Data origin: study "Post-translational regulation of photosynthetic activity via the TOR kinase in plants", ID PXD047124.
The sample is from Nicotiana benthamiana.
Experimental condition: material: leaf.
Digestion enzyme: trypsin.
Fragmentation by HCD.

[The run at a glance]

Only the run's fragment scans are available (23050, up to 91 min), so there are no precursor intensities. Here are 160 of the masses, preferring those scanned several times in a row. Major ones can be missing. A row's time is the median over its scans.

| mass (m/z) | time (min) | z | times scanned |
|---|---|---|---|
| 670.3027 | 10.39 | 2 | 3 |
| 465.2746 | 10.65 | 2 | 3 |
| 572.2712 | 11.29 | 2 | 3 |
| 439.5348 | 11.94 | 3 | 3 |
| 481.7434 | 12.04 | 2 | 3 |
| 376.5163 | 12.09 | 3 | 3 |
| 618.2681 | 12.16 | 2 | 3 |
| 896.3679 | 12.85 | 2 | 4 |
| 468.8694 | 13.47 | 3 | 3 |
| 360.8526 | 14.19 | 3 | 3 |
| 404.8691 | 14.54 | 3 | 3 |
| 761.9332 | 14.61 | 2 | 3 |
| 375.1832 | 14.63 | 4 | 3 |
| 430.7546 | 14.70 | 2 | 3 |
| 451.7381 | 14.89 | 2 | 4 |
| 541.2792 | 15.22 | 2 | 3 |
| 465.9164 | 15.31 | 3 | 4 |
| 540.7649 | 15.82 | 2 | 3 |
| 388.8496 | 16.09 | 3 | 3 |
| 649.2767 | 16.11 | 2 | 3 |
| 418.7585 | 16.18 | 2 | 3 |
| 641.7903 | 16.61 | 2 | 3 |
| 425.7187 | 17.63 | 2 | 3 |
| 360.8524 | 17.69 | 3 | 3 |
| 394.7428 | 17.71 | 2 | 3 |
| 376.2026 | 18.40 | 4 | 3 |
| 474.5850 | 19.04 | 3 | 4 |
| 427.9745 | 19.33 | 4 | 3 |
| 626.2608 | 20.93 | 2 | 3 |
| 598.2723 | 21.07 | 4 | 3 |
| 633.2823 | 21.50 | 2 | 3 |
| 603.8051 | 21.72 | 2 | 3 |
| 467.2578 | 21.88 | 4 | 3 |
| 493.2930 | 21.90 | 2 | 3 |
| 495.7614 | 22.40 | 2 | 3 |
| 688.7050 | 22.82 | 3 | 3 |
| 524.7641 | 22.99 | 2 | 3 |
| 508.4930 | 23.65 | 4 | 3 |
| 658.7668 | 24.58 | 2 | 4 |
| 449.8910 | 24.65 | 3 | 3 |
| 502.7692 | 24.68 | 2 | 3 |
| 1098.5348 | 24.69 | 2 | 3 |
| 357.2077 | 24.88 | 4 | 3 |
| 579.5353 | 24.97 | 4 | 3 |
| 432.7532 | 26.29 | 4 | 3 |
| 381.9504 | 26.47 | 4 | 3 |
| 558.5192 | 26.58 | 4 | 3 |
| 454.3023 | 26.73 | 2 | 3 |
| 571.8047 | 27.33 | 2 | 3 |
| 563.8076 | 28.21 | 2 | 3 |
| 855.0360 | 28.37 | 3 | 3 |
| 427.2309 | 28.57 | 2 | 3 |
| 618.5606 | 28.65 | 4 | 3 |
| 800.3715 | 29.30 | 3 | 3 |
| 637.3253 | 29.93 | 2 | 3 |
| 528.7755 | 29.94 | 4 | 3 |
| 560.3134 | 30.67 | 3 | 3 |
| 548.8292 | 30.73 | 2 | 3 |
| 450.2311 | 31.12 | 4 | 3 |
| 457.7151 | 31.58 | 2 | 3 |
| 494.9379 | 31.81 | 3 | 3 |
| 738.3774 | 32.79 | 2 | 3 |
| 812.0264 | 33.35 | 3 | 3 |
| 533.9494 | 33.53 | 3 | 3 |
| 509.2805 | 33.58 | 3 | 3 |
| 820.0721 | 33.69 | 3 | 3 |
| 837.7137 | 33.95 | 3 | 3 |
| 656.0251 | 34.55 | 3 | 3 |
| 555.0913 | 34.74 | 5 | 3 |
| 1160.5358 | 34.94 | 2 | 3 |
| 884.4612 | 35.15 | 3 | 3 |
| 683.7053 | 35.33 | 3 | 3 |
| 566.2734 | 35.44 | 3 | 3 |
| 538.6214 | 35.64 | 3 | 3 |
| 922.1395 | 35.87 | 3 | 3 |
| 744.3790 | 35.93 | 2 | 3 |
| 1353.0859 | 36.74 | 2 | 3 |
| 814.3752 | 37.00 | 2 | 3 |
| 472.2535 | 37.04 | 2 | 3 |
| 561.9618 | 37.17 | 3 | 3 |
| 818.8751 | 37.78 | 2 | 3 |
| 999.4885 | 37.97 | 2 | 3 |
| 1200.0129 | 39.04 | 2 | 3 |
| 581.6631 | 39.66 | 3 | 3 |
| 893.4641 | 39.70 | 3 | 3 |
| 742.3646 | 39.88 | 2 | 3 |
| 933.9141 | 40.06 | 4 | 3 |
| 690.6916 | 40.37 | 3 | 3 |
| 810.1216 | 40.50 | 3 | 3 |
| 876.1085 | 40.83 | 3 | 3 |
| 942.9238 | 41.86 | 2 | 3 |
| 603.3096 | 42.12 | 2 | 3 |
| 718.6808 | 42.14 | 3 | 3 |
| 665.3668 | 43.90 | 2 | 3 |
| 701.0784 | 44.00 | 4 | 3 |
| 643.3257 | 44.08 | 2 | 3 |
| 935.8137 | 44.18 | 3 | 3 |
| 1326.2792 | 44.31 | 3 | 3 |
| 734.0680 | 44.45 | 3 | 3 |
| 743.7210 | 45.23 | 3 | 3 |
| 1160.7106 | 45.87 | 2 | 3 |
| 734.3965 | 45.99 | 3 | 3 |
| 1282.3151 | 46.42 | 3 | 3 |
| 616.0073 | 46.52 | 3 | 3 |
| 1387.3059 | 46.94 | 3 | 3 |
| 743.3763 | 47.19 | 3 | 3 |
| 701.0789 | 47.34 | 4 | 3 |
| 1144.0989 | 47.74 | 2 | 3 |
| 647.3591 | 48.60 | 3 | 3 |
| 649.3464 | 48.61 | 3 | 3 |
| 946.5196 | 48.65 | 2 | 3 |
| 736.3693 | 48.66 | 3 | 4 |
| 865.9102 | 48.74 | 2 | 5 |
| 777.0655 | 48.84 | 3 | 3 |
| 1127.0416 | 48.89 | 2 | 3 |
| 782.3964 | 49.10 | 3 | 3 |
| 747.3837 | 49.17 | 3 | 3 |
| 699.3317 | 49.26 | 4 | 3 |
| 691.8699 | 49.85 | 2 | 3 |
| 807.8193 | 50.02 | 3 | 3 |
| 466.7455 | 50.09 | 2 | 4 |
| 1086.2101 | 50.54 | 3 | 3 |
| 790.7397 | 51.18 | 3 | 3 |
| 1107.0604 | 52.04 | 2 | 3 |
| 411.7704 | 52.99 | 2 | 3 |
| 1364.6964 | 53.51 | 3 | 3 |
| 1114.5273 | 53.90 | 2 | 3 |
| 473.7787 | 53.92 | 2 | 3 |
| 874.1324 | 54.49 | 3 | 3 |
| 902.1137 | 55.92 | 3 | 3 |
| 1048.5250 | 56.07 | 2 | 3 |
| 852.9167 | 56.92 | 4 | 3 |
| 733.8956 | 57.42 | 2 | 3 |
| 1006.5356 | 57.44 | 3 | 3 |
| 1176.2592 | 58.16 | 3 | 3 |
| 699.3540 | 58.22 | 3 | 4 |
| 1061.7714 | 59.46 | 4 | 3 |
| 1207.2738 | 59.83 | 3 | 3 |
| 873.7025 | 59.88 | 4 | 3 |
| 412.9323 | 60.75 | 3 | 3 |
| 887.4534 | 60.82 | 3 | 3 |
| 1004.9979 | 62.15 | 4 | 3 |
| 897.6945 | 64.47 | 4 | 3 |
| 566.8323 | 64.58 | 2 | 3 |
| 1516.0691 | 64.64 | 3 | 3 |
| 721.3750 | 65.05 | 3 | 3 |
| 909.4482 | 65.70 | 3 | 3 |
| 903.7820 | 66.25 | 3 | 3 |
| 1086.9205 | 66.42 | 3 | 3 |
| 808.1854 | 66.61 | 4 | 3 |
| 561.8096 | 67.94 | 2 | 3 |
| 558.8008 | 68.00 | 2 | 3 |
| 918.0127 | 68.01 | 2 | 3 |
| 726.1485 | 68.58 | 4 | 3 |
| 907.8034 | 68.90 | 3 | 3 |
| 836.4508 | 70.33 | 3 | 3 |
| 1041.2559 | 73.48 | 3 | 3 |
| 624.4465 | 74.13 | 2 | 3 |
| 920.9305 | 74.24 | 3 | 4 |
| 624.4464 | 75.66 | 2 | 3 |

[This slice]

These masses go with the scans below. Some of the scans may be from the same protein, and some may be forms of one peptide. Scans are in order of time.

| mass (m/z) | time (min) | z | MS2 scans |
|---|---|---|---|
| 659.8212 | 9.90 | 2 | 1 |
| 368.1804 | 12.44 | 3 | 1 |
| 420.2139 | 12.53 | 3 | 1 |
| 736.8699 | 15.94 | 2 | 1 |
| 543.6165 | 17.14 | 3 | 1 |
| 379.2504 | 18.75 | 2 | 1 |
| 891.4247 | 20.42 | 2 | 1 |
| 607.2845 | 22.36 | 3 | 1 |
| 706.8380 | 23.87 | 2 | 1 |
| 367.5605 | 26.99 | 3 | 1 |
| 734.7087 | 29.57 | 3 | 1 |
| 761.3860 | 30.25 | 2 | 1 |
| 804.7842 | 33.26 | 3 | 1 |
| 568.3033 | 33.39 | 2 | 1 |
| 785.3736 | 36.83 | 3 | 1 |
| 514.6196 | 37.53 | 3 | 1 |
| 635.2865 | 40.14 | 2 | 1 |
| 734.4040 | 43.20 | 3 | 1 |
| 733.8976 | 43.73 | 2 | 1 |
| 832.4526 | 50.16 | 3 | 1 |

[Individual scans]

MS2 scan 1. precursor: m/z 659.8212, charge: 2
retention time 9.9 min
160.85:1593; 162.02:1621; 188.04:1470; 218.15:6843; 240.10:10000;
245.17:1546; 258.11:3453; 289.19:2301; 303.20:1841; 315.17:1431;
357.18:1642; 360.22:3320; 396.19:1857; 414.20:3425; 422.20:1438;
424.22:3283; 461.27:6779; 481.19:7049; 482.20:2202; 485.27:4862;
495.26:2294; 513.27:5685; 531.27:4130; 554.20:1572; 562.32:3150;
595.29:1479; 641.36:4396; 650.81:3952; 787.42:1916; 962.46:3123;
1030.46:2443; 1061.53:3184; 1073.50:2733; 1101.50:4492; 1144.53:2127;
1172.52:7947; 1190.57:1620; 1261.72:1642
Possible identities:
* [Acetyl]-SQVDNRNSSAAK (prob. 0.99)
From: RanBP2-type zinc finger protein At1g67325 (LOC104218240, A0A1U7VPW0, Nicotiana sylvestris)
Assigned peaks: 218.15 [y2]; 240.10 [b2-18]; 258.11 [b2]; 289.19 [y3]; 357.18 [b3]; 424.22 [y8(2+)]; 531.27 [y10(2+)]; 595.29 [y11(2+)]; 650.81 [prec-18(2+)]; 962.46 [y9]; 1030.46 [b9]; 1061.53 [y10]; 1073.50 [a10]; 1101.50 [b10]; 1144.53 [a11]; 1172.52 [b11]

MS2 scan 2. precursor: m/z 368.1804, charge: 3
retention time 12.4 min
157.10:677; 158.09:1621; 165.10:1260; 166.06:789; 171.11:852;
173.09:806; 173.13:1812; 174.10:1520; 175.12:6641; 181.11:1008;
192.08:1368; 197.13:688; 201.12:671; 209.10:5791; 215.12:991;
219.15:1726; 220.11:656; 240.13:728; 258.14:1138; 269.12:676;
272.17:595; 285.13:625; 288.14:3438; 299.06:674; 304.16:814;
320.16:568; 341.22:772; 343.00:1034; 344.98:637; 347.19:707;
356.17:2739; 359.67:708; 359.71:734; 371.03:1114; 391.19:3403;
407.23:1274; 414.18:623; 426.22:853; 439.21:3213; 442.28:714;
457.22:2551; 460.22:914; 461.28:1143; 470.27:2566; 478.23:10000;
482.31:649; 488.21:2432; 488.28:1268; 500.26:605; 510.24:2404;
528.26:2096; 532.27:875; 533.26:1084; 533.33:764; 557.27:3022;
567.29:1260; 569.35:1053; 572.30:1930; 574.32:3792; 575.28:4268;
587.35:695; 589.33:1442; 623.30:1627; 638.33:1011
Possible identities:
* AHFTAPSSER (prob. 0.99)
From: 60S ribosomal protein L26-1 (LOC104248057, A0A1U7YTL2, Nicotiana sylvestris)
Assigned peaks: 158.09 [y1-17]; 173.09 [int. TA]; 175.12 [y1]; 181.11 [a2]; 209.10 [b2]; 220.11 [b4-18(2+)]; 285.13 [int. HF]; 288.14 [y5(2+)]; 304.16 [y2]; 320.16 [int. FTA]; 356.17 [b3]; 391.19 [y3]; 439.21 [b4-18]; 457.22 [b4]; 460.22 [y4-18]; 478.23 [y4]; 500.26 [a5]; 510.24 [b5-18]; 528.26 [b5]; 557.27 [y5-18]; 575.28 [y5]

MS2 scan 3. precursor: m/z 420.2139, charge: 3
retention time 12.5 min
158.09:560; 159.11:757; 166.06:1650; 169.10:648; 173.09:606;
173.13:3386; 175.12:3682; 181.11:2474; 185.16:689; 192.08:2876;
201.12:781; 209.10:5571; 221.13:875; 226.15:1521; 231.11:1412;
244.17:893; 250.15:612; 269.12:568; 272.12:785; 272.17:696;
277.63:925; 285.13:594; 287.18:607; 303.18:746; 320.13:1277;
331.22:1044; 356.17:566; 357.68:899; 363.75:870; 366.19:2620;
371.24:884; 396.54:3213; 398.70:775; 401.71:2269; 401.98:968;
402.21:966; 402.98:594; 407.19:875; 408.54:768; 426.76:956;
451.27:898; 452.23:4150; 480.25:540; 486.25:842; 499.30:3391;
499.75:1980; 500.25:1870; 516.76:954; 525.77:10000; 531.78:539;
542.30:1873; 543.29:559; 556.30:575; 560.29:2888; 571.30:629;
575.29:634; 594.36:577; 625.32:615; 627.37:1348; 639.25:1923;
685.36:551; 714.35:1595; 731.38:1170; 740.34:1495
Compared with scan 2, the neutral mass is about 156.10 Da heavier. The peaks in common include scan 2's b2, b3 and y1. Shifted by that mass, divided by the ion's charge: that scan's y5 to 731.38 (y6 here), y5(2+) to 366.19 (y6(2+) here).
Possible identities:
* AHFTAPSSERR (prob. 0.99)
From: 60S ribosomal protein L26-1 (LOC104248057, A0A1U7YTL2, Nicotiana sylvestris)
Assigned peaks: 158.09 [y1-17]; 169.10 [int. AP]; 173.09 [int. TA]; 175.12 [y1]; 181.11 [a2]; 209.10 [b2]; 272.12 [int. PSS]; 331.22 [y2]; 356.17 [b3]; 357.68 [y6-17(2+)]; 366.19 [y6(2+)]; 396.54 [y10(3+)]; 401.71 [y7(2+)]; 452.23 [y8(2+)]; 516.76 [y9-18(2+)]; 525.77 [y9(2+)]; 714.35 [y6-17]; 731.38 [y6]

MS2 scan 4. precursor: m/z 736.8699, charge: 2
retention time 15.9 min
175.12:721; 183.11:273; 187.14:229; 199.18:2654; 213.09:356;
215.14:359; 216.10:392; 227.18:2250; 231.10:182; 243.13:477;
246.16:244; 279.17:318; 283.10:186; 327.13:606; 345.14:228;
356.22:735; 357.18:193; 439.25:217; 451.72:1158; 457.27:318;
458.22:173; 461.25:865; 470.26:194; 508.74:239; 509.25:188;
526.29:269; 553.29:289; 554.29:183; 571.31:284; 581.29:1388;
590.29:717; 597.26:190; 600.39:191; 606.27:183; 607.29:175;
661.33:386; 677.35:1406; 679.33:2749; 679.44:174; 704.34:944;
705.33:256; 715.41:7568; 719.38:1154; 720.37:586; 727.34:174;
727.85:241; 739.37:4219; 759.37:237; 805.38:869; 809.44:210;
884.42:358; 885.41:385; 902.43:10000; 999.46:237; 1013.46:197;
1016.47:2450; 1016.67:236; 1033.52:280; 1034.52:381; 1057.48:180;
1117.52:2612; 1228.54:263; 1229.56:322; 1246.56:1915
Possible identities:
* LLETNPTNESQAR (prob. 0.99)
From: a variant or close relative of Coatomer subunit alpha (LOC104241265, A0A1U7XY02, Nicotiana sylvestris)
Assigned peaks: 175.12 [y1]; 199.18 [a2]; 213.09 [int. ET-18]; 215.14 [int. LE-28]; 216.10 [int. TN]; 227.18 [b2]; 231.10 [int. ET]; 243.13 [int. LE]; 246.16 [y2]; 327.13 [int. ETN-18]; 345.14 [int. ETN]; 356.22 [b3]; 439.25 [b4-18]; 451.72 [y8(2+)]; 457.27 [b4]; 458.22 [int. LETN]; 461.25 [y4]; 508.74 [y9(2+)]; 553.29 [b5-18]; 554.29 [b5-17]; 571.31 [b5]; 590.29 [y5]; 704.34 [y6]; 805.38 [y7]; 884.42 [y8-18]; 885.41 [y8-17]; 902.43 [y8]; 999.46 [y9-17]; 1016.47 [y9]; 1117.52 [y10]; 1228.54 [y11-18]; 1229.56 [y11-18+i]; 1246.56 [y11]

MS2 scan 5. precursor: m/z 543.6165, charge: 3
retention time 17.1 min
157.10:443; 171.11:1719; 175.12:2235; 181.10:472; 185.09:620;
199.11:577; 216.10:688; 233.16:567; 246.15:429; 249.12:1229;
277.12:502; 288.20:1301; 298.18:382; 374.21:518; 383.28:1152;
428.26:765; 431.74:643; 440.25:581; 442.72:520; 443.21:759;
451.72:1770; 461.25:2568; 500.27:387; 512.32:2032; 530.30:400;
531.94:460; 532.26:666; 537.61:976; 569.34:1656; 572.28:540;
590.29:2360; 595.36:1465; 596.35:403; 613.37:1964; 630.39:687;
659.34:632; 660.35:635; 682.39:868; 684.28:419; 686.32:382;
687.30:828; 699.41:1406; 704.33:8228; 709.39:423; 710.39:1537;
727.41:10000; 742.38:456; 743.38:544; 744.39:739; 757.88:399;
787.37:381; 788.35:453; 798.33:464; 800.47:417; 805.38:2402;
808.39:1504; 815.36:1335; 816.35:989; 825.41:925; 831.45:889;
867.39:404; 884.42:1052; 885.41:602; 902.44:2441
Relative to scan 4, the neutral mass is about 156.10 Da heavier. Shared peaks include that scan's y1, y2, y4, y5, y6, y7, y8 and y8(2+). Moved by the same mass: that scan's b2 to 383.28 (b3 here), b3 to 512.32 (b4 here), b4 to 613.37 (b5 here), b5 to 727.41 (b6 here).
Possible identities:
* RLLETNPTNESQAR (prob. 0.99)
From: a variant or close relative of Coatomer subunit alpha (LOC104241265, A0A1U7XY02, Nicotiana sylvestris)
Assigned peaks: 171.11 [int. PT-28]; 175.12 [y1]; 181.10 [int. PT-18]; 199.11 [int. PT]; 216.10 [int. TN]; 246.15 [y2]; 298.18 [b5-18(2+)]; 374.21 [y3]; 383.28 [b3]; 442.72 [y8-18(2+)]; 443.21 [y8-17(2+)]; 451.72 [y8(2+)]; 461.25 [y4]; 512.32 [b4]; 537.61 [prec-18(3+)]; 572.28 [y5-18]; 590.29 [y5]; 595.36 [b5-18]; 613.37 [b5]; 686.32 [y6-18]; 687.30 [y6-17]; 699.41 [a6]; 704.33 [y6]; 710.39 [b6-17]; 727.41 [b6]; 787.37 [y7-18]; 788.35 [y7-17]; 805.38 [y7]; 884.42 [y8-18]; 902.44 [y8]

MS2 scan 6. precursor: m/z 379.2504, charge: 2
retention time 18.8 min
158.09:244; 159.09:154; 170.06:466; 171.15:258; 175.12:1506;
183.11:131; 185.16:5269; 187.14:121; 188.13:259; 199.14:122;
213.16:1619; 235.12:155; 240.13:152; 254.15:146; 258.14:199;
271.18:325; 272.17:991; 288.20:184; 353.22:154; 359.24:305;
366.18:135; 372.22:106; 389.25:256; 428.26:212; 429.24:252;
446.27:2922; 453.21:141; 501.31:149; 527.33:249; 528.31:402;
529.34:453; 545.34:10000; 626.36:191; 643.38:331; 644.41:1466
Possible identities:
* LVVGTLR (prob. 0.99)
From: Small nuclear ribonucleoprotein G (LOC104242149, A0A1U7XTU2, Nicotiana sylvestris)
Assigned peaks: 158.09 [y1-17]; 171.15 [int. VV-28]; 175.12 [y1]; 185.16 [a2]; 199.14 [int. VV]; 213.16 [b2]; 240.13 [int. VGT-18]; 258.14 [int. VGT]; 271.18 [y2-17]; 288.20 [y2]; 372.22 [y3-17]; 389.25 [y3]; 428.26 [y4-18]; 429.24 [y4-17]; 446.27 [y4]; 527.33 [y5-18]; 528.31 [y5-17]; 545.34 [y5]; 644.41 [y6]

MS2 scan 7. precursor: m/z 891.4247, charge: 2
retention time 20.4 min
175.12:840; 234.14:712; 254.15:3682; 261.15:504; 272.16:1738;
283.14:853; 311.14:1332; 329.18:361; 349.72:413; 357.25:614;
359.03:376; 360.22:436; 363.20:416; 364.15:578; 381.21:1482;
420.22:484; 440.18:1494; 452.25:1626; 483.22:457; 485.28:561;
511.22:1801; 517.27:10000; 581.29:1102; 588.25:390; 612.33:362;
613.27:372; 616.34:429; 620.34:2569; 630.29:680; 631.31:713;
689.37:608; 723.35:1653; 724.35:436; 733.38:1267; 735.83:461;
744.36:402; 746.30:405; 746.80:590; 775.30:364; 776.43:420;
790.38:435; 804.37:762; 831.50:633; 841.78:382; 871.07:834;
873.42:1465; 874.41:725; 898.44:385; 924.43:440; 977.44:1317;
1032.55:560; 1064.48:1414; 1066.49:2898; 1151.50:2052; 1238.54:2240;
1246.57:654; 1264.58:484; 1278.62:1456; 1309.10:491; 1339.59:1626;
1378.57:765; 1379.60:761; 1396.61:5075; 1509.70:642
Possible identities:
* ASLIGTSSSSC[Carbamidomethyl]NVPGSTR with an M+1 precursor (prob. 0.99)
From: Uncharacterized protein LOC104233482 (LOC104233482, A0A1U7X671, Nicotiana sylvestris)
Assigned peaks: 175.12 [y1]; 254.15 [b3-18]; 272.16 [b3]; 363.20 [y3]; 420.22 [y4]; 517.27 [y5]; 612.33 [b7-18]; 616.34 [y6]; 873.42 [b10-18]; 977.44 [y9]; 1064.48 [y10]; 1151.50 [y11]; 1238.54 [y12]; 1246.57 [b13-18]; 1264.58 [b13]; 1339.59 [y13]; 1379.60 [y14-17]; 1396.61 [y14]; 1509.70 [y15]

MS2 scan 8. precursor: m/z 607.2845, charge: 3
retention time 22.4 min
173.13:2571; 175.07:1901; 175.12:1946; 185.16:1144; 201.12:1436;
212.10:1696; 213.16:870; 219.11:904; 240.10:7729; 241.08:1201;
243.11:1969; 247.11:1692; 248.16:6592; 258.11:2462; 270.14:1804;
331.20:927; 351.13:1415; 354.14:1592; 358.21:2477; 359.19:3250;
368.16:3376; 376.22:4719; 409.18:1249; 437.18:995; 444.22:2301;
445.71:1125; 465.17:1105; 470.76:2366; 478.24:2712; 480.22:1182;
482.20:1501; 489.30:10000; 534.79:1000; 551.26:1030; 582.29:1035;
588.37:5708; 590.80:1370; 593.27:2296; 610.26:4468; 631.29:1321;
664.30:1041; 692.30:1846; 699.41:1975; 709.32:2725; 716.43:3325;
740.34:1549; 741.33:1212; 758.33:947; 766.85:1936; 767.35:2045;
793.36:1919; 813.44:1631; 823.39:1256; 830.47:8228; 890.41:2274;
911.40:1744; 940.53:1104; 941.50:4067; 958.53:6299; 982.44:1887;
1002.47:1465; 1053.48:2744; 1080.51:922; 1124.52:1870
Possible identities:
* SSLAAEHAAAGNFDTAMR (prob. 0.99)
From: Coatomer subunit alpha (LOC104241265, A0A1U7XY02, Nicotiana sylvestris)
Assigned peaks: 175.07 [b2]; 175.12 [y1]; 243.11 [int. AGN]; 270.14 [b3-18]; 331.20 [a4]; 359.19 [b4]; 409.18 [int. AAEH]; 478.24 [y4]; 593.27 [y5]; 631.29 [y12(2+)]; 740.34 [y6]; 758.33 [y15-17(2+)]; 766.85 [y15(2+)]; 767.35 [y15(2+)+i]; 823.39 [y16(2+)]; 911.40 [y8]; 982.44 [y9]; 1053.48 [y10]; 1080.51 [b12]; 1124.52 [y11]

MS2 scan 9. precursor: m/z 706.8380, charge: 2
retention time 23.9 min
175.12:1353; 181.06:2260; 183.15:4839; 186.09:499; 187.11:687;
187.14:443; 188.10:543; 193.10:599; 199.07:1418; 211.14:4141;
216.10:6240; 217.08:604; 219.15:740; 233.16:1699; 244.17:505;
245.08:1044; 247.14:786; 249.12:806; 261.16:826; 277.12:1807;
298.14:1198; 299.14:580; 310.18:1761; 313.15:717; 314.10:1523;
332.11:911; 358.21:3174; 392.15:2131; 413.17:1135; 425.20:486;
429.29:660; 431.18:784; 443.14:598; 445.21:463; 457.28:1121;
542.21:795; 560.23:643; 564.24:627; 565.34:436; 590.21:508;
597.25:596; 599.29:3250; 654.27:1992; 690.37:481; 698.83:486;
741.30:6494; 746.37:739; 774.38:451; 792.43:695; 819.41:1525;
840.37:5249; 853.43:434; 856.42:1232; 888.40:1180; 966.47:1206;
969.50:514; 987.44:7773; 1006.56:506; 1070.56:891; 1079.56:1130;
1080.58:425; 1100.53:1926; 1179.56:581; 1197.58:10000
Possible identities:
* SQPLFVSGGDDYK (prob. 0.99)
From: Coatomer subunit alpha (LOC104241265, A0A1U7XY02, Nicotiana sylvestris)
Assigned peaks: 183.15 [int. PL-28]; 187.11 [int. VS]; 188.10 [a2]; 199.07 [b2-17]; 211.14 [int. PL]; 216.10 [b2]; 219.15 [int. FV-28]; 233.16 [int. LF-28]; 247.14 [int. FV]; 261.16 [int. LF]; 310.18 [y2]; 313.15 [b3]; 358.21 [int. PLF]; 425.20 [y3]; 457.28 [int. PLFV]; 597.25 [y5]; 599.29 [y11(2+)]; 654.27 [y6]; 741.30 [y7]; 840.37 [y8]; 856.42 [b9-17]; 987.44 [y9]; 1100.53 [y10]; 1179.56 [y11-18]; 1197.58 [y11]

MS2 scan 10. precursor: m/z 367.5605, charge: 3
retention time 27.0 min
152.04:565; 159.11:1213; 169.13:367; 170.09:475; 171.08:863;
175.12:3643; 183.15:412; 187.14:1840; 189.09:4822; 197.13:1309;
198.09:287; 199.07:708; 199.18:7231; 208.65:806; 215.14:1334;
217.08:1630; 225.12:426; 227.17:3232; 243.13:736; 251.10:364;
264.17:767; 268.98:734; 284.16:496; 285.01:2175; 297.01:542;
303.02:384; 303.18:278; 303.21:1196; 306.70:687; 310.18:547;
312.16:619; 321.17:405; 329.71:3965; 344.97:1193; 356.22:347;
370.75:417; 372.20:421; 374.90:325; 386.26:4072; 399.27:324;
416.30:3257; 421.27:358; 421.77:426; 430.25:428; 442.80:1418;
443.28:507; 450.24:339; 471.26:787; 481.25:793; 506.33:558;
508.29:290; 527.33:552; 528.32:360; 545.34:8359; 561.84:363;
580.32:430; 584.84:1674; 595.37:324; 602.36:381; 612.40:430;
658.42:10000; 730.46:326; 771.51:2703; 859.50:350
Possible identities:
* ESLILELRK (prob. 0.75)
Assigned peaks: 189.09 [a2]; 199.07 [b2-18]; 199.18 [int. LI-28]; 208.65 [y3(2+)]; 215.14 [int. LE-28]; 217.08 [b2]; 225.12 [int. LE-18]; 227.17 [int. LI]; 243.13 [int. LE]; 264.17 [y4-18(2+)]; 303.21 [y2]; 312.16 [b3-18]; 329.71 [y5(2+)]; 356.22 [int. ILE]; 386.26 [y6(2+)]; 399.27 [y3-17]; 416.30 [y3]; 442.80 [y7(2+)]; 527.33 [y4-18]; 545.34 [y4]; 658.42 [y5]; 771.51 [y6]

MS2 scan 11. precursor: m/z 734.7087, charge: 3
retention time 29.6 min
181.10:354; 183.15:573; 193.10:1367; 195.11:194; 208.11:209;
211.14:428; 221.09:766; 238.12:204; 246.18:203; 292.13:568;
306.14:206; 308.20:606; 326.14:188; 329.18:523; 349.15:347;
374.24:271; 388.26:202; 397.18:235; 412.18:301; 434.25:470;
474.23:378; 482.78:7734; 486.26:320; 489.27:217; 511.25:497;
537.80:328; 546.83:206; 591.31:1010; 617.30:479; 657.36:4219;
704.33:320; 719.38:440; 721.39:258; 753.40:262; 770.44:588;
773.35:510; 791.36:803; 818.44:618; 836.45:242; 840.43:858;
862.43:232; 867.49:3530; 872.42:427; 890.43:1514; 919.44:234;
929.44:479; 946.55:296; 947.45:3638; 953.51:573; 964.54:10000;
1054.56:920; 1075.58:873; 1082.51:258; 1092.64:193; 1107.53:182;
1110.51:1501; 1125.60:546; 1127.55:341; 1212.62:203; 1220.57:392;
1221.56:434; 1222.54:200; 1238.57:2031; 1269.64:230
Possible identities:
* KELDMSSVGYQPPLPADQVK (prob. 0.75)
Assigned peaks: 183.15 [int. PL-28]; 193.10 [int. GY-28]; 195.11 [int. PP]; 211.14 [int. PL]; 221.09 [int. GY]; 246.18 [y2]; 292.13 [int. YQ]; 308.20 [int. PPL]; 329.18 [y6(2+)]; 349.15 [int. GYQ]; 374.24 [y3]; 412.18 [int. PADQ]; 434.25 [y8(2+)]; 474.23 [b9(2+)]; 482.78 [y9(2+)]; 486.26 [b4]; 489.27 [y4]; 511.25 [int. PADQV]; 537.80 [y10-18(2+)]; 591.31 [int. PPLPAD]; 617.30 [b5]; 657.36 [y6]; 704.33 [b6]; 770.44 [y7]; 773.35 [b7-18]; 791.36 [b7]; 862.43 [a8]; 867.49 [y8]; 872.42 [b8-18]; 890.43 [b8]; 929.44 [b9-18]; 947.45 [b9]; 964.54 [y9]; 1075.58 [y10-17]; 1082.51 [a10]; 1110.51 [b10]; 1220.57 [b11-18]; 1238.57 [b11]

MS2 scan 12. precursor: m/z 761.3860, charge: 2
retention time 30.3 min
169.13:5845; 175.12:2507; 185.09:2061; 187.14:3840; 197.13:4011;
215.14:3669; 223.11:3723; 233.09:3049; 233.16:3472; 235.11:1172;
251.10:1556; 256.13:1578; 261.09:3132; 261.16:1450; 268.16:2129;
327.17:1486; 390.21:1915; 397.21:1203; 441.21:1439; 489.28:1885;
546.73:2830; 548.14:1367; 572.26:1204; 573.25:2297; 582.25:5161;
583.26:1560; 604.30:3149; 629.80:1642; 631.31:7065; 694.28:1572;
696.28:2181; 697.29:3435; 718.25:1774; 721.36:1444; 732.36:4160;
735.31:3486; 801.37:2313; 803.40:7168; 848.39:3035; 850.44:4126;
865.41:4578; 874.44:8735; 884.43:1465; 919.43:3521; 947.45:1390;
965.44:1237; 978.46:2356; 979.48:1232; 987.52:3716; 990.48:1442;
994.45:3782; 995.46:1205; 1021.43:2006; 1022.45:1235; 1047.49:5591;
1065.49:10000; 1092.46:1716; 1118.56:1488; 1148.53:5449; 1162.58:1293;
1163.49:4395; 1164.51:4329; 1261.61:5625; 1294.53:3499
Possible identities:
* FLPVAEGSGMGSLEK (prob. 0.90)
From: Ribosome biogenesis regulatory protein (LOC104224127, A0A1U7W9W2, Nicotiana sylvestris)
Assigned peaks: 233.16 [a2]; 261.16 [b2]; 268.16 [int. PVA]; 631.31 [y13(2+)]; 721.36 [y7]; 865.41 [y9]; 994.45 [y10]; 1065.49 [y11]; 1261.61 [y13]
Probably co-isolated: ADRDESSPYAAMLAAQDVSQR, charge 3, m/z 761.02; its peaks: 175.12 [y1]; 390.21 [y3]; 489.28 [y4]; 604.30 [y5]; 732.36 [y6]; 803.40 [y7]; 874.44 [y8]; 987.52 [y9]; 1092.46 [b10]; 1118.56 [y10]; 1163.49 [b11]; 1294.53 [b12]

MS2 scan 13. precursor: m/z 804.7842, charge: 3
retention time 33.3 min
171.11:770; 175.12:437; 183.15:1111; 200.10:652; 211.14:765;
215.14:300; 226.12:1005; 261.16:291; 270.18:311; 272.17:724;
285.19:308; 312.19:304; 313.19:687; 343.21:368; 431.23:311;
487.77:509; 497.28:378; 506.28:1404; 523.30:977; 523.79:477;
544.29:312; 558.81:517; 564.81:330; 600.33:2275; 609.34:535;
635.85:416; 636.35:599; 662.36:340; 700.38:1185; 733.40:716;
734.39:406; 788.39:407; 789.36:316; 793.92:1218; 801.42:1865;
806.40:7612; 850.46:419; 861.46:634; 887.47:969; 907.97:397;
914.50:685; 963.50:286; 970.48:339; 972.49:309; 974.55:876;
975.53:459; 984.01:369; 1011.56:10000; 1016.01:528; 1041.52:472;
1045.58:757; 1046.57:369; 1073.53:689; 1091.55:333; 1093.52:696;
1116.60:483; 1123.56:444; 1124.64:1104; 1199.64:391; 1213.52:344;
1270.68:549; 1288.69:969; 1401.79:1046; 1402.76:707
Possible identities:
* AGALPSHVQLAATALPITGTQAAPR (prob. 0.99)
From: Ribosome biogenesis regulatory protein (LOC104224127, A0A1U7W9W2, Nicotiana sylvestris)
Assigned peaks: 175.12 [y1]; 183.15 [int. LP-28]; 200.10 [b3]; 211.14 [int. LP]; 215.14 [int. IT]; 272.17 [y2]; 285.19 [a4]; 312.19 [int. PIT]; 313.19 [b4]; 343.21 [y3]; 431.23 [b9(2+)]; 487.77 [b10(2+)]; 497.28 [b6]; 506.28 [y10(2+)]; 523.30 [b11(2+)]; 558.81 [b12(2+)]; 600.33 [b13-18(2+)]; 609.34 [b13(2+)]; 635.85 [b14-18(2+)]; 636.35 [b14-17(2+)]; 662.36 [int. PSHVQL]; 700.38 [y7]; 733.40 [b8]; 801.42 [y8]; 861.46 [b9]; 914.50 [y9]; 974.55 [b10]; 1011.56 [y10]; 1045.58 [b11]; 1116.60 [b12]; 1124.64 [y11]; 1199.64 [b13-18]; 1270.68 [b14-18]; 1288.69 [b14]; 1401.79 [b15]

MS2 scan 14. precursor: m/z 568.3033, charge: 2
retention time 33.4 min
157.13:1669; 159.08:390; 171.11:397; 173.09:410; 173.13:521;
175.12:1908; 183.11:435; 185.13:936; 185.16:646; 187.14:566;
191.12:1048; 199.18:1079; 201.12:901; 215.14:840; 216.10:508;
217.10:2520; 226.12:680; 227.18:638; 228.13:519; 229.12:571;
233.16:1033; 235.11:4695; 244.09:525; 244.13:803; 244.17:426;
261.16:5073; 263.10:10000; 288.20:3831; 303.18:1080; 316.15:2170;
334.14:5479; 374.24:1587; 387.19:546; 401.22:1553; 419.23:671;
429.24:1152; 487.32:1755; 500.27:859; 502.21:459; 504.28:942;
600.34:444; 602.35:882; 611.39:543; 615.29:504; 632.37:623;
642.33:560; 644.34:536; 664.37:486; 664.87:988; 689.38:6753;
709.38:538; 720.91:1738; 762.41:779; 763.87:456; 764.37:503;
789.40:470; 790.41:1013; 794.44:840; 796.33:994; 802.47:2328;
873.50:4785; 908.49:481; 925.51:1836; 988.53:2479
Possible identities:
* FDAISDLINK (prob. 0.99)
From: Uncharacterized protein LOC104218849 (LOC104218849, A0A1U7VZC1, Nicotiana sylvestris)
Assigned peaks: 157.13 [int. AI-28]; 173.13 [int. IS-28]; 183.11 [int. IS-18]; 185.13 [int. AI]; 199.18 [int. LI-28]; 201.12 [int. IS]; 227.18 [int. LI]; 228.13 [int. IN]; 229.12 [int. DL]; 235.11 [a2]; 244.13 [y2-17]; 261.16 [y2]; 263.10 [b2]; 316.15 [int. ISD]; 334.14 [b3]; 374.24 [y3]; 387.19 [int. DAIS]; 429.24 [int. ISDL]; 487.32 [y4]; 602.35 [y5]; 689.38 [y6]; 802.47 [y7]; 873.50 [y8]; 988.53 [y9]

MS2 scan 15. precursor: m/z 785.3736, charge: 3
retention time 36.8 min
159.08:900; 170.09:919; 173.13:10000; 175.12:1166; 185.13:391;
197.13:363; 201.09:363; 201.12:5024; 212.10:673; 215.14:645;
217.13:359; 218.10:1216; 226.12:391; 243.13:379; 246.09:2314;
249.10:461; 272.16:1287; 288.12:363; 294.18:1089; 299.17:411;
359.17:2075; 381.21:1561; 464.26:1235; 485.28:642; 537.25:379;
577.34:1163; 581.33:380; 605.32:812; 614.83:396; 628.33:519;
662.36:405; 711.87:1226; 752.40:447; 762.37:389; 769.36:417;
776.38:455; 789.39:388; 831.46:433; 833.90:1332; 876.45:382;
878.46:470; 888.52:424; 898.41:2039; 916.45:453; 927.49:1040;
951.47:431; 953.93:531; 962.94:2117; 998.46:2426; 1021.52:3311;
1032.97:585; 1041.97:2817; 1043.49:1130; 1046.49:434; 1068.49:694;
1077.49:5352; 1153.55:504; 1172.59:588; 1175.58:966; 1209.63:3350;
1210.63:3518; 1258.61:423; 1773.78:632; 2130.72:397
Possible identities:
* SIASAEEEDFNYRFNSISFK (prob. 0.90)
From: Photosystem II stability/assembly factor (LOC104218441, A0A1U7VZ06, Nicotiana sylvestris)
Assigned peaks: 159.08 [int. AS]; 173.13 [a2]; 185.13 [int. IA]; 201.09 [int. AE]; 201.12 [b2]; 272.16 [b3]; 288.12 [int. SAE]; 294.18 [y2]; 381.21 [y3]; 581.33 [y5]; 711.87 [y11(2+)]; 769.36 [y12(2+)]; 833.90 [y13(2+)]; 898.41 [y14(2+)]; 953.93 [y15-18(2+)]; 962.94 [y15(2+)]; 998.46 [y16(2+)]; 1032.97 [y17-18(2+)]; 1041.97 [y17(2+)]; 1068.49 [y18-18(2+)]; 1077.49 [y18(2+)]; 1258.61 [y10-17]; 1773.78 [b15]

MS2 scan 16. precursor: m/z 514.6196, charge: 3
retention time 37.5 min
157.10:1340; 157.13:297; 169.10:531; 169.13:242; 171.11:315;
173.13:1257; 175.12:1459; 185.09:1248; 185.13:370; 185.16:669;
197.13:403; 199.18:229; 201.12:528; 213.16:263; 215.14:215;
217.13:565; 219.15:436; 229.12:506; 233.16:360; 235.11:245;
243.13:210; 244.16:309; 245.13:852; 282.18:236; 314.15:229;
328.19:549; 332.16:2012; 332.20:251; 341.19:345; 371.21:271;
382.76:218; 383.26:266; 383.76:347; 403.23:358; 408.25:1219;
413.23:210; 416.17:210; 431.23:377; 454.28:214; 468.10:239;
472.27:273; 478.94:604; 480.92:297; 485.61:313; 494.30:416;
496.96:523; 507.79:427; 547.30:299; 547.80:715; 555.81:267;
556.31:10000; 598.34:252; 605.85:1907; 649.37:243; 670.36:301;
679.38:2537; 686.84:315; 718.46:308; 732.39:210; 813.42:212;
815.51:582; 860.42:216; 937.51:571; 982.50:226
Possible identities:
* SPFVPALAEALRDR (prob. 0.90)
From: Calcium homeostasis endoplasmic reticulum protein-like (LOC104248234, A0A1U7YF76, Nicotiana sylvestris)
Assigned peaks: 157.10 [a2]; 157.13 [int. AL-28]; 169.10 [int. PA]; 169.13 [int. VP-28]; 175.12 [y1]; 185.09 [b2]; 185.13 [int. AL]; 197.13 [int. VP]; 217.13 [int. PF-28]; 245.13 [int. PF]; 282.18 [int. PAL]; 314.15 [b3-18]; 332.16 [b3]; 403.23 [a4]; 431.23 [b4]; 472.27 [y8(2+)]; 485.61 [y13(3+)]; 507.79 [y9(2+)]; 547.80 [y10-17(2+)]; 556.31 [y10(2+)]; 605.85 [y11(2+)]; 679.38 [y12(2+)]; 813.42 [y7-17]

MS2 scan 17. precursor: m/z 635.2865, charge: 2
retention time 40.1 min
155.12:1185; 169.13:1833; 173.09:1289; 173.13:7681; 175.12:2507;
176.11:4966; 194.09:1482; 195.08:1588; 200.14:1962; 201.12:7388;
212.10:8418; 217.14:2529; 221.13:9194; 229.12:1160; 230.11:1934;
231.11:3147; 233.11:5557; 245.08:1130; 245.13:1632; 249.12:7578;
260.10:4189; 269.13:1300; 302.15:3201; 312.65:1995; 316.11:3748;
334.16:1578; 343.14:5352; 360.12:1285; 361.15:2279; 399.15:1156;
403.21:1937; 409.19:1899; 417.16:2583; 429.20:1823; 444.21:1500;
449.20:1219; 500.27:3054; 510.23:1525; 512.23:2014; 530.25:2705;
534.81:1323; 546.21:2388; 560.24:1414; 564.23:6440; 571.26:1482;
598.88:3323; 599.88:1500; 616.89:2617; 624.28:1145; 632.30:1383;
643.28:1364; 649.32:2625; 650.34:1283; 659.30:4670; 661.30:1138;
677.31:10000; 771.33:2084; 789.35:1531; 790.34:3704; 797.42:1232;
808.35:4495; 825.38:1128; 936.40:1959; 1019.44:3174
Possible identities:
* FTAEDIMQTVD (prob. 0.99)
From: 60S ribosomal protein L26-1 (LOC104248057, A0A1U7YTL2, Nicotiana sylvestris)
Assigned peaks: 221.13 [a2]; 231.11 [b2-18]; 233.11 [y2]; 249.12 [b2]; 302.15 [b3-18]; 316.11 [int. AED]; 334.16 [y3]; 343.14 [int. MQT-18]; 361.15 [int. MQT]; 417.16 [int. TAED]; 429.20 [int. AEDI]; 444.21 [y4-18]; 449.20 [b4]; 564.23 [b5]; 649.32 [a6]; 659.30 [b6-18]; 677.31 [b6]; 790.34 [b7-18]; 808.35 [b7]; 936.40 [b8]; 1019.44 [b9-18]

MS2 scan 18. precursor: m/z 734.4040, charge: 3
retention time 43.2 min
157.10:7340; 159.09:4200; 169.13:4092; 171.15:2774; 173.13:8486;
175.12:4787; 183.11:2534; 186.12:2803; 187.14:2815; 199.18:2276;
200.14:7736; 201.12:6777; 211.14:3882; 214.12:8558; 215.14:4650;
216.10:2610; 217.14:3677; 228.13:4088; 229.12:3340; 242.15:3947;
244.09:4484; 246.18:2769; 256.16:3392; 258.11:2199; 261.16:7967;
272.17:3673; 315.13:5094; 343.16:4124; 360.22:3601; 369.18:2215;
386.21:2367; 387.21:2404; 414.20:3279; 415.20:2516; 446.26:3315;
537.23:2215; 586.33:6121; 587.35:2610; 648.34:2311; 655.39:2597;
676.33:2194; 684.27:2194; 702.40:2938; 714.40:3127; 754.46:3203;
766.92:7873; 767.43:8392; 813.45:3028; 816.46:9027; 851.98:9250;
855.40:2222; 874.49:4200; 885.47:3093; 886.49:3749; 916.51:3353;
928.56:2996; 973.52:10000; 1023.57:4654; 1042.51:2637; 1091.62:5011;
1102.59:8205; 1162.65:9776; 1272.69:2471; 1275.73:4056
Possible identities:
* GVVNEAVEQIAYADRIIVNK (prob. 0.99)
From: COBW domain-containing protein 1-like (LOC104239816, A0A1U7XPN0, Nicotiana sylvestris)
Assigned peaks: 157.10 [b2]; 256.16 [b3]; 261.16 [y2]; 315.13 [int. NEA]; 343.16 [int. VNE]; 360.22 [y3]; 414.20 [int. VNEA]; 702.40 [y12(2+)]; 766.92 [y13(2+)]; 816.46 [y14(2+)]; 851.98 [y15(2+)]; 916.51 [y16(2+)]; 928.56 [y8]; 973.52 [y17(2+)]; 1091.62 [y9]; 1162.65 [y10]; 1275.73 [y11]

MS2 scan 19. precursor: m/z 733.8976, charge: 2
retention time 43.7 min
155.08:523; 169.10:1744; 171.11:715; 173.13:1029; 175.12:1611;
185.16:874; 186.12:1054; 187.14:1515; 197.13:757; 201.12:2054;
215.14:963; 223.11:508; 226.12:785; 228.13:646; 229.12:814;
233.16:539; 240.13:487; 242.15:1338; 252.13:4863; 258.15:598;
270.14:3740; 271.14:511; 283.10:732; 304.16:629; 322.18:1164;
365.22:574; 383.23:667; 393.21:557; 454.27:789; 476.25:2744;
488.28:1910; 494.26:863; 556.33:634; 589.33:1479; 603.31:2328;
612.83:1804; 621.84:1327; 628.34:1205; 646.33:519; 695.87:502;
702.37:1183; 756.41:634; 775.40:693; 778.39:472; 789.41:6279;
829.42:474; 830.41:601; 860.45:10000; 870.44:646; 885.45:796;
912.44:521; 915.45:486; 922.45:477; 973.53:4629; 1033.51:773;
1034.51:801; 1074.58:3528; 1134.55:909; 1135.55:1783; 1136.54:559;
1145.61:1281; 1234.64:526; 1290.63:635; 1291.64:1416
Possible identities:
* [Gln->pyro-Glu]-QIPATLASVDALER (prob. 0.99)
From: Pre-mRNA-processing factor 19 (LOC104225737, A0A1U7WF77, Nicotiana sylvestris)
Assigned peaks: 169.10 [int. PA]; 175.12 [y1]; 187.14 [int. TL-28]; 197.13 [a2]; 215.14 [int. TL]; 240.13 [int. ASV-18]; 252.13 [int. PAT-18]; 258.15 [int. ASV]; 270.14 [int. PAT]; 304.16 [y2]; 322.18 [b3]; 365.22 [a4]; 383.23 [int. IPAT]; 393.21 [b4]; 454.27 [int. PATLA]; 476.25 [b5-18]; 488.28 [y4]; 494.26 [b5]; 589.33 [b6-18]; 603.31 [y5]; 612.83 [y12-18(2+)]; 621.84 [y12(2+)]; 702.37 [y6]; 789.41 [y7]; 860.45 [y8]; 973.53 [y9]; 1033.51 [b11-17]; 1034.51 [b11-17+i]; 1074.58 [y10]; 1145.61 [y11]

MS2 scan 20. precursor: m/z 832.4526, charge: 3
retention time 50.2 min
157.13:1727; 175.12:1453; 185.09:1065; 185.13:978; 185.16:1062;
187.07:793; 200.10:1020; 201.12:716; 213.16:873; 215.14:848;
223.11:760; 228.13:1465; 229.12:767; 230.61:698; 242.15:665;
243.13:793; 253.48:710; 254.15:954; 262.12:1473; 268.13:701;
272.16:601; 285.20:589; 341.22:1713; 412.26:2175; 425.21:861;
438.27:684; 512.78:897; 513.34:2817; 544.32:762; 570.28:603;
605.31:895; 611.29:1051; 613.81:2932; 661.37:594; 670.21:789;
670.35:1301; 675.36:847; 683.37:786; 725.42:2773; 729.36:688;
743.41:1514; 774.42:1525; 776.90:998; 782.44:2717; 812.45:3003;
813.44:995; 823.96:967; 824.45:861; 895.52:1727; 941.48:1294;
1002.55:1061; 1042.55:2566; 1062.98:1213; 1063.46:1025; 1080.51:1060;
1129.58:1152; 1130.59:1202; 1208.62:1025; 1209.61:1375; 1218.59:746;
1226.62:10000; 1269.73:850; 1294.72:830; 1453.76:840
Possible identities:
* LVQAIADALFNLPSTESPDGPLVK (prob. 0.50)
* IVQAIADALFNLPSTESPDGPLVK (prob. 0.50)
Leucine and isoleucine cannot be told apart here.
From: Ribosome biogenesis regulatory protein (LOC104224127, A0A1U7W9W2, Nicotiana sylvestris)
Assigned peaks (best match): 157.13 [int. AI-28]; 185.09 [int. PS]; 185.13 [int. AI]; 185.16 [a2]; 187.07 [int. AD]; 200.10 [int. QA]; 213.16 [b2]; 228.13 [int. VQ]; 262.12 [int. FN]; 341.22 [b3]; 412.26 [b4]; 512.78 [y10-18(2+)]; 513.34 [y5]; 605.31 [y12-17(2+)]; 613.81 [y12(2+)]; 670.35 [y13(2+)]; 725.42 [y7]; 782.44 [b8]; 812.45 [y8]; 895.52 [b9]; 941.48 [y9]; 1042.55 [y10]; 1129.58 [y11]; 1208.62 [y12-18]; 1209.61 [y12-17]; 1226.62 [y12]; 1269.73 [b12]; 1453.76 [y14]

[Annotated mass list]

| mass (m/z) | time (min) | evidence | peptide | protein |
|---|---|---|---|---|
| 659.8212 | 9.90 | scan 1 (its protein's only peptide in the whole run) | [Acetyl]-SQVDNRNSSAAK | RanBP2-type zinc finger protein At1g67325 (A0A1U7VPW0) (rests on one peptide) |
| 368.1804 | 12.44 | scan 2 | AHFTAPSSER | 60S ribosomal protein L26-1 (A0A1U7YTL2) |
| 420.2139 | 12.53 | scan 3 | AHFTAPSSERR | 60S ribosomal protein L26-1 (A0A1U7YTL2) |
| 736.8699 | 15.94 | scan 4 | LLETNPTNESQAR | a variant or close relative of Coatomer subunit alpha (A0A1U7XY02) |
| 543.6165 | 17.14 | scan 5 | RLLETNPTNESQAR | a variant or close relative of Coatomer subunit alpha (A0A1U7XY02) |
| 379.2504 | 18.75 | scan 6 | LVVGTLR | Small nuclear ribonucleoprotein G (A0A1U7XTU2) |
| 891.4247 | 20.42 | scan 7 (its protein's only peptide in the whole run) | ASLIGTSSSSC[Carbamidomethyl]NVPGSTR with an M+1 precursor | Uncharacterized protein LOC104233482 (A0A1U7X671) (rests on one peptide) |
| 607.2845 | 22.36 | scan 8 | SSLAAEHAAAGNFDTAMR | Coatomer subunit alpha (A0A1U7XY02) |
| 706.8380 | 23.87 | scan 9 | SQPLFVSGGDDYK | Coatomer subunit alpha (A0A1U7XY02) |
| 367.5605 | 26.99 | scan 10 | ESLILELRK (uncertain) | - |
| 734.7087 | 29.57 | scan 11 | KELDMSSVGYQPPLPADQVK (uncertain) | - |
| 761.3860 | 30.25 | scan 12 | FLPVAEGSGMGSLEK | Ribosome biogenesis regulatory protein (A0A1U7W9W2) |
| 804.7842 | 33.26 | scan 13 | AGALPSHVQLAATALPITGTQAAPR | Ribosome biogenesis regulatory protein (A0A1U7W9W2) |
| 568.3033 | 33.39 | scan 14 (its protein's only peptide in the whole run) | FDAISDLINK | Uncharacterized protein LOC104218849 (A0A1U7VZC1) (rests on one peptide) |
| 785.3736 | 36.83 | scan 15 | SIASAEEEDFNYRFNSISFK | Photosystem II stability/assembly factor (A0A1U7VZ06) |
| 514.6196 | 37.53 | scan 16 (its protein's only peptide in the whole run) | SPFVPALAEALRDR | Calcium homeostasis endoplasmic reticulum protein-like (A0A1U7YF76) (rests on one peptide) |
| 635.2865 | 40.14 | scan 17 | FTAEDIMQTVD | 60S ribosomal protein L26-1 (A0A1U7YTL2) |
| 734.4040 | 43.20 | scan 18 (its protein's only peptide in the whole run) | GVVNEAVEQIAYADRIIVNK | COBW domain-containing protein 1-like (A0A1U7XPN0) (rests on one peptide) |
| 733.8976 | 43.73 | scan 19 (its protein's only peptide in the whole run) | [Gln->pyro-Glu]-QIPATLASVDALER | Pre-mRNA-processing factor 19 (A0A1U7WF77) (rests on one peptide) |
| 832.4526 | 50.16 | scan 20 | LVQAIADALFNLPSTESPDGPLVK (I or L uncertain) | Ribosome biogenesis regulatory protein (A0A1U7W9W2) |

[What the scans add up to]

- Scans 2, 3 and 17: 3 peptides of 60S ribosomal protein L26-1 (LOC104248057, A0A1U7YTL2, Nicotiana sylvestris). These scans cover residues 17-27 and 136-146 of its 146 residues.
- Scans 4, 5, 8 and 9: 4 peptides of Coatomer subunit alpha (LOC104241265, A0A1U7XY02, Nicotiana sylvestris) or of its close relatives.
- Scans 12, 13 and 20: 3 peptides of Ribosome biogenesis regulatory protein (LOC104224127, A0A1U7W9W2, Nicotiana sylvestris). These scans cover residues 46-69, 177-201 and 244-258 of its 331 residues.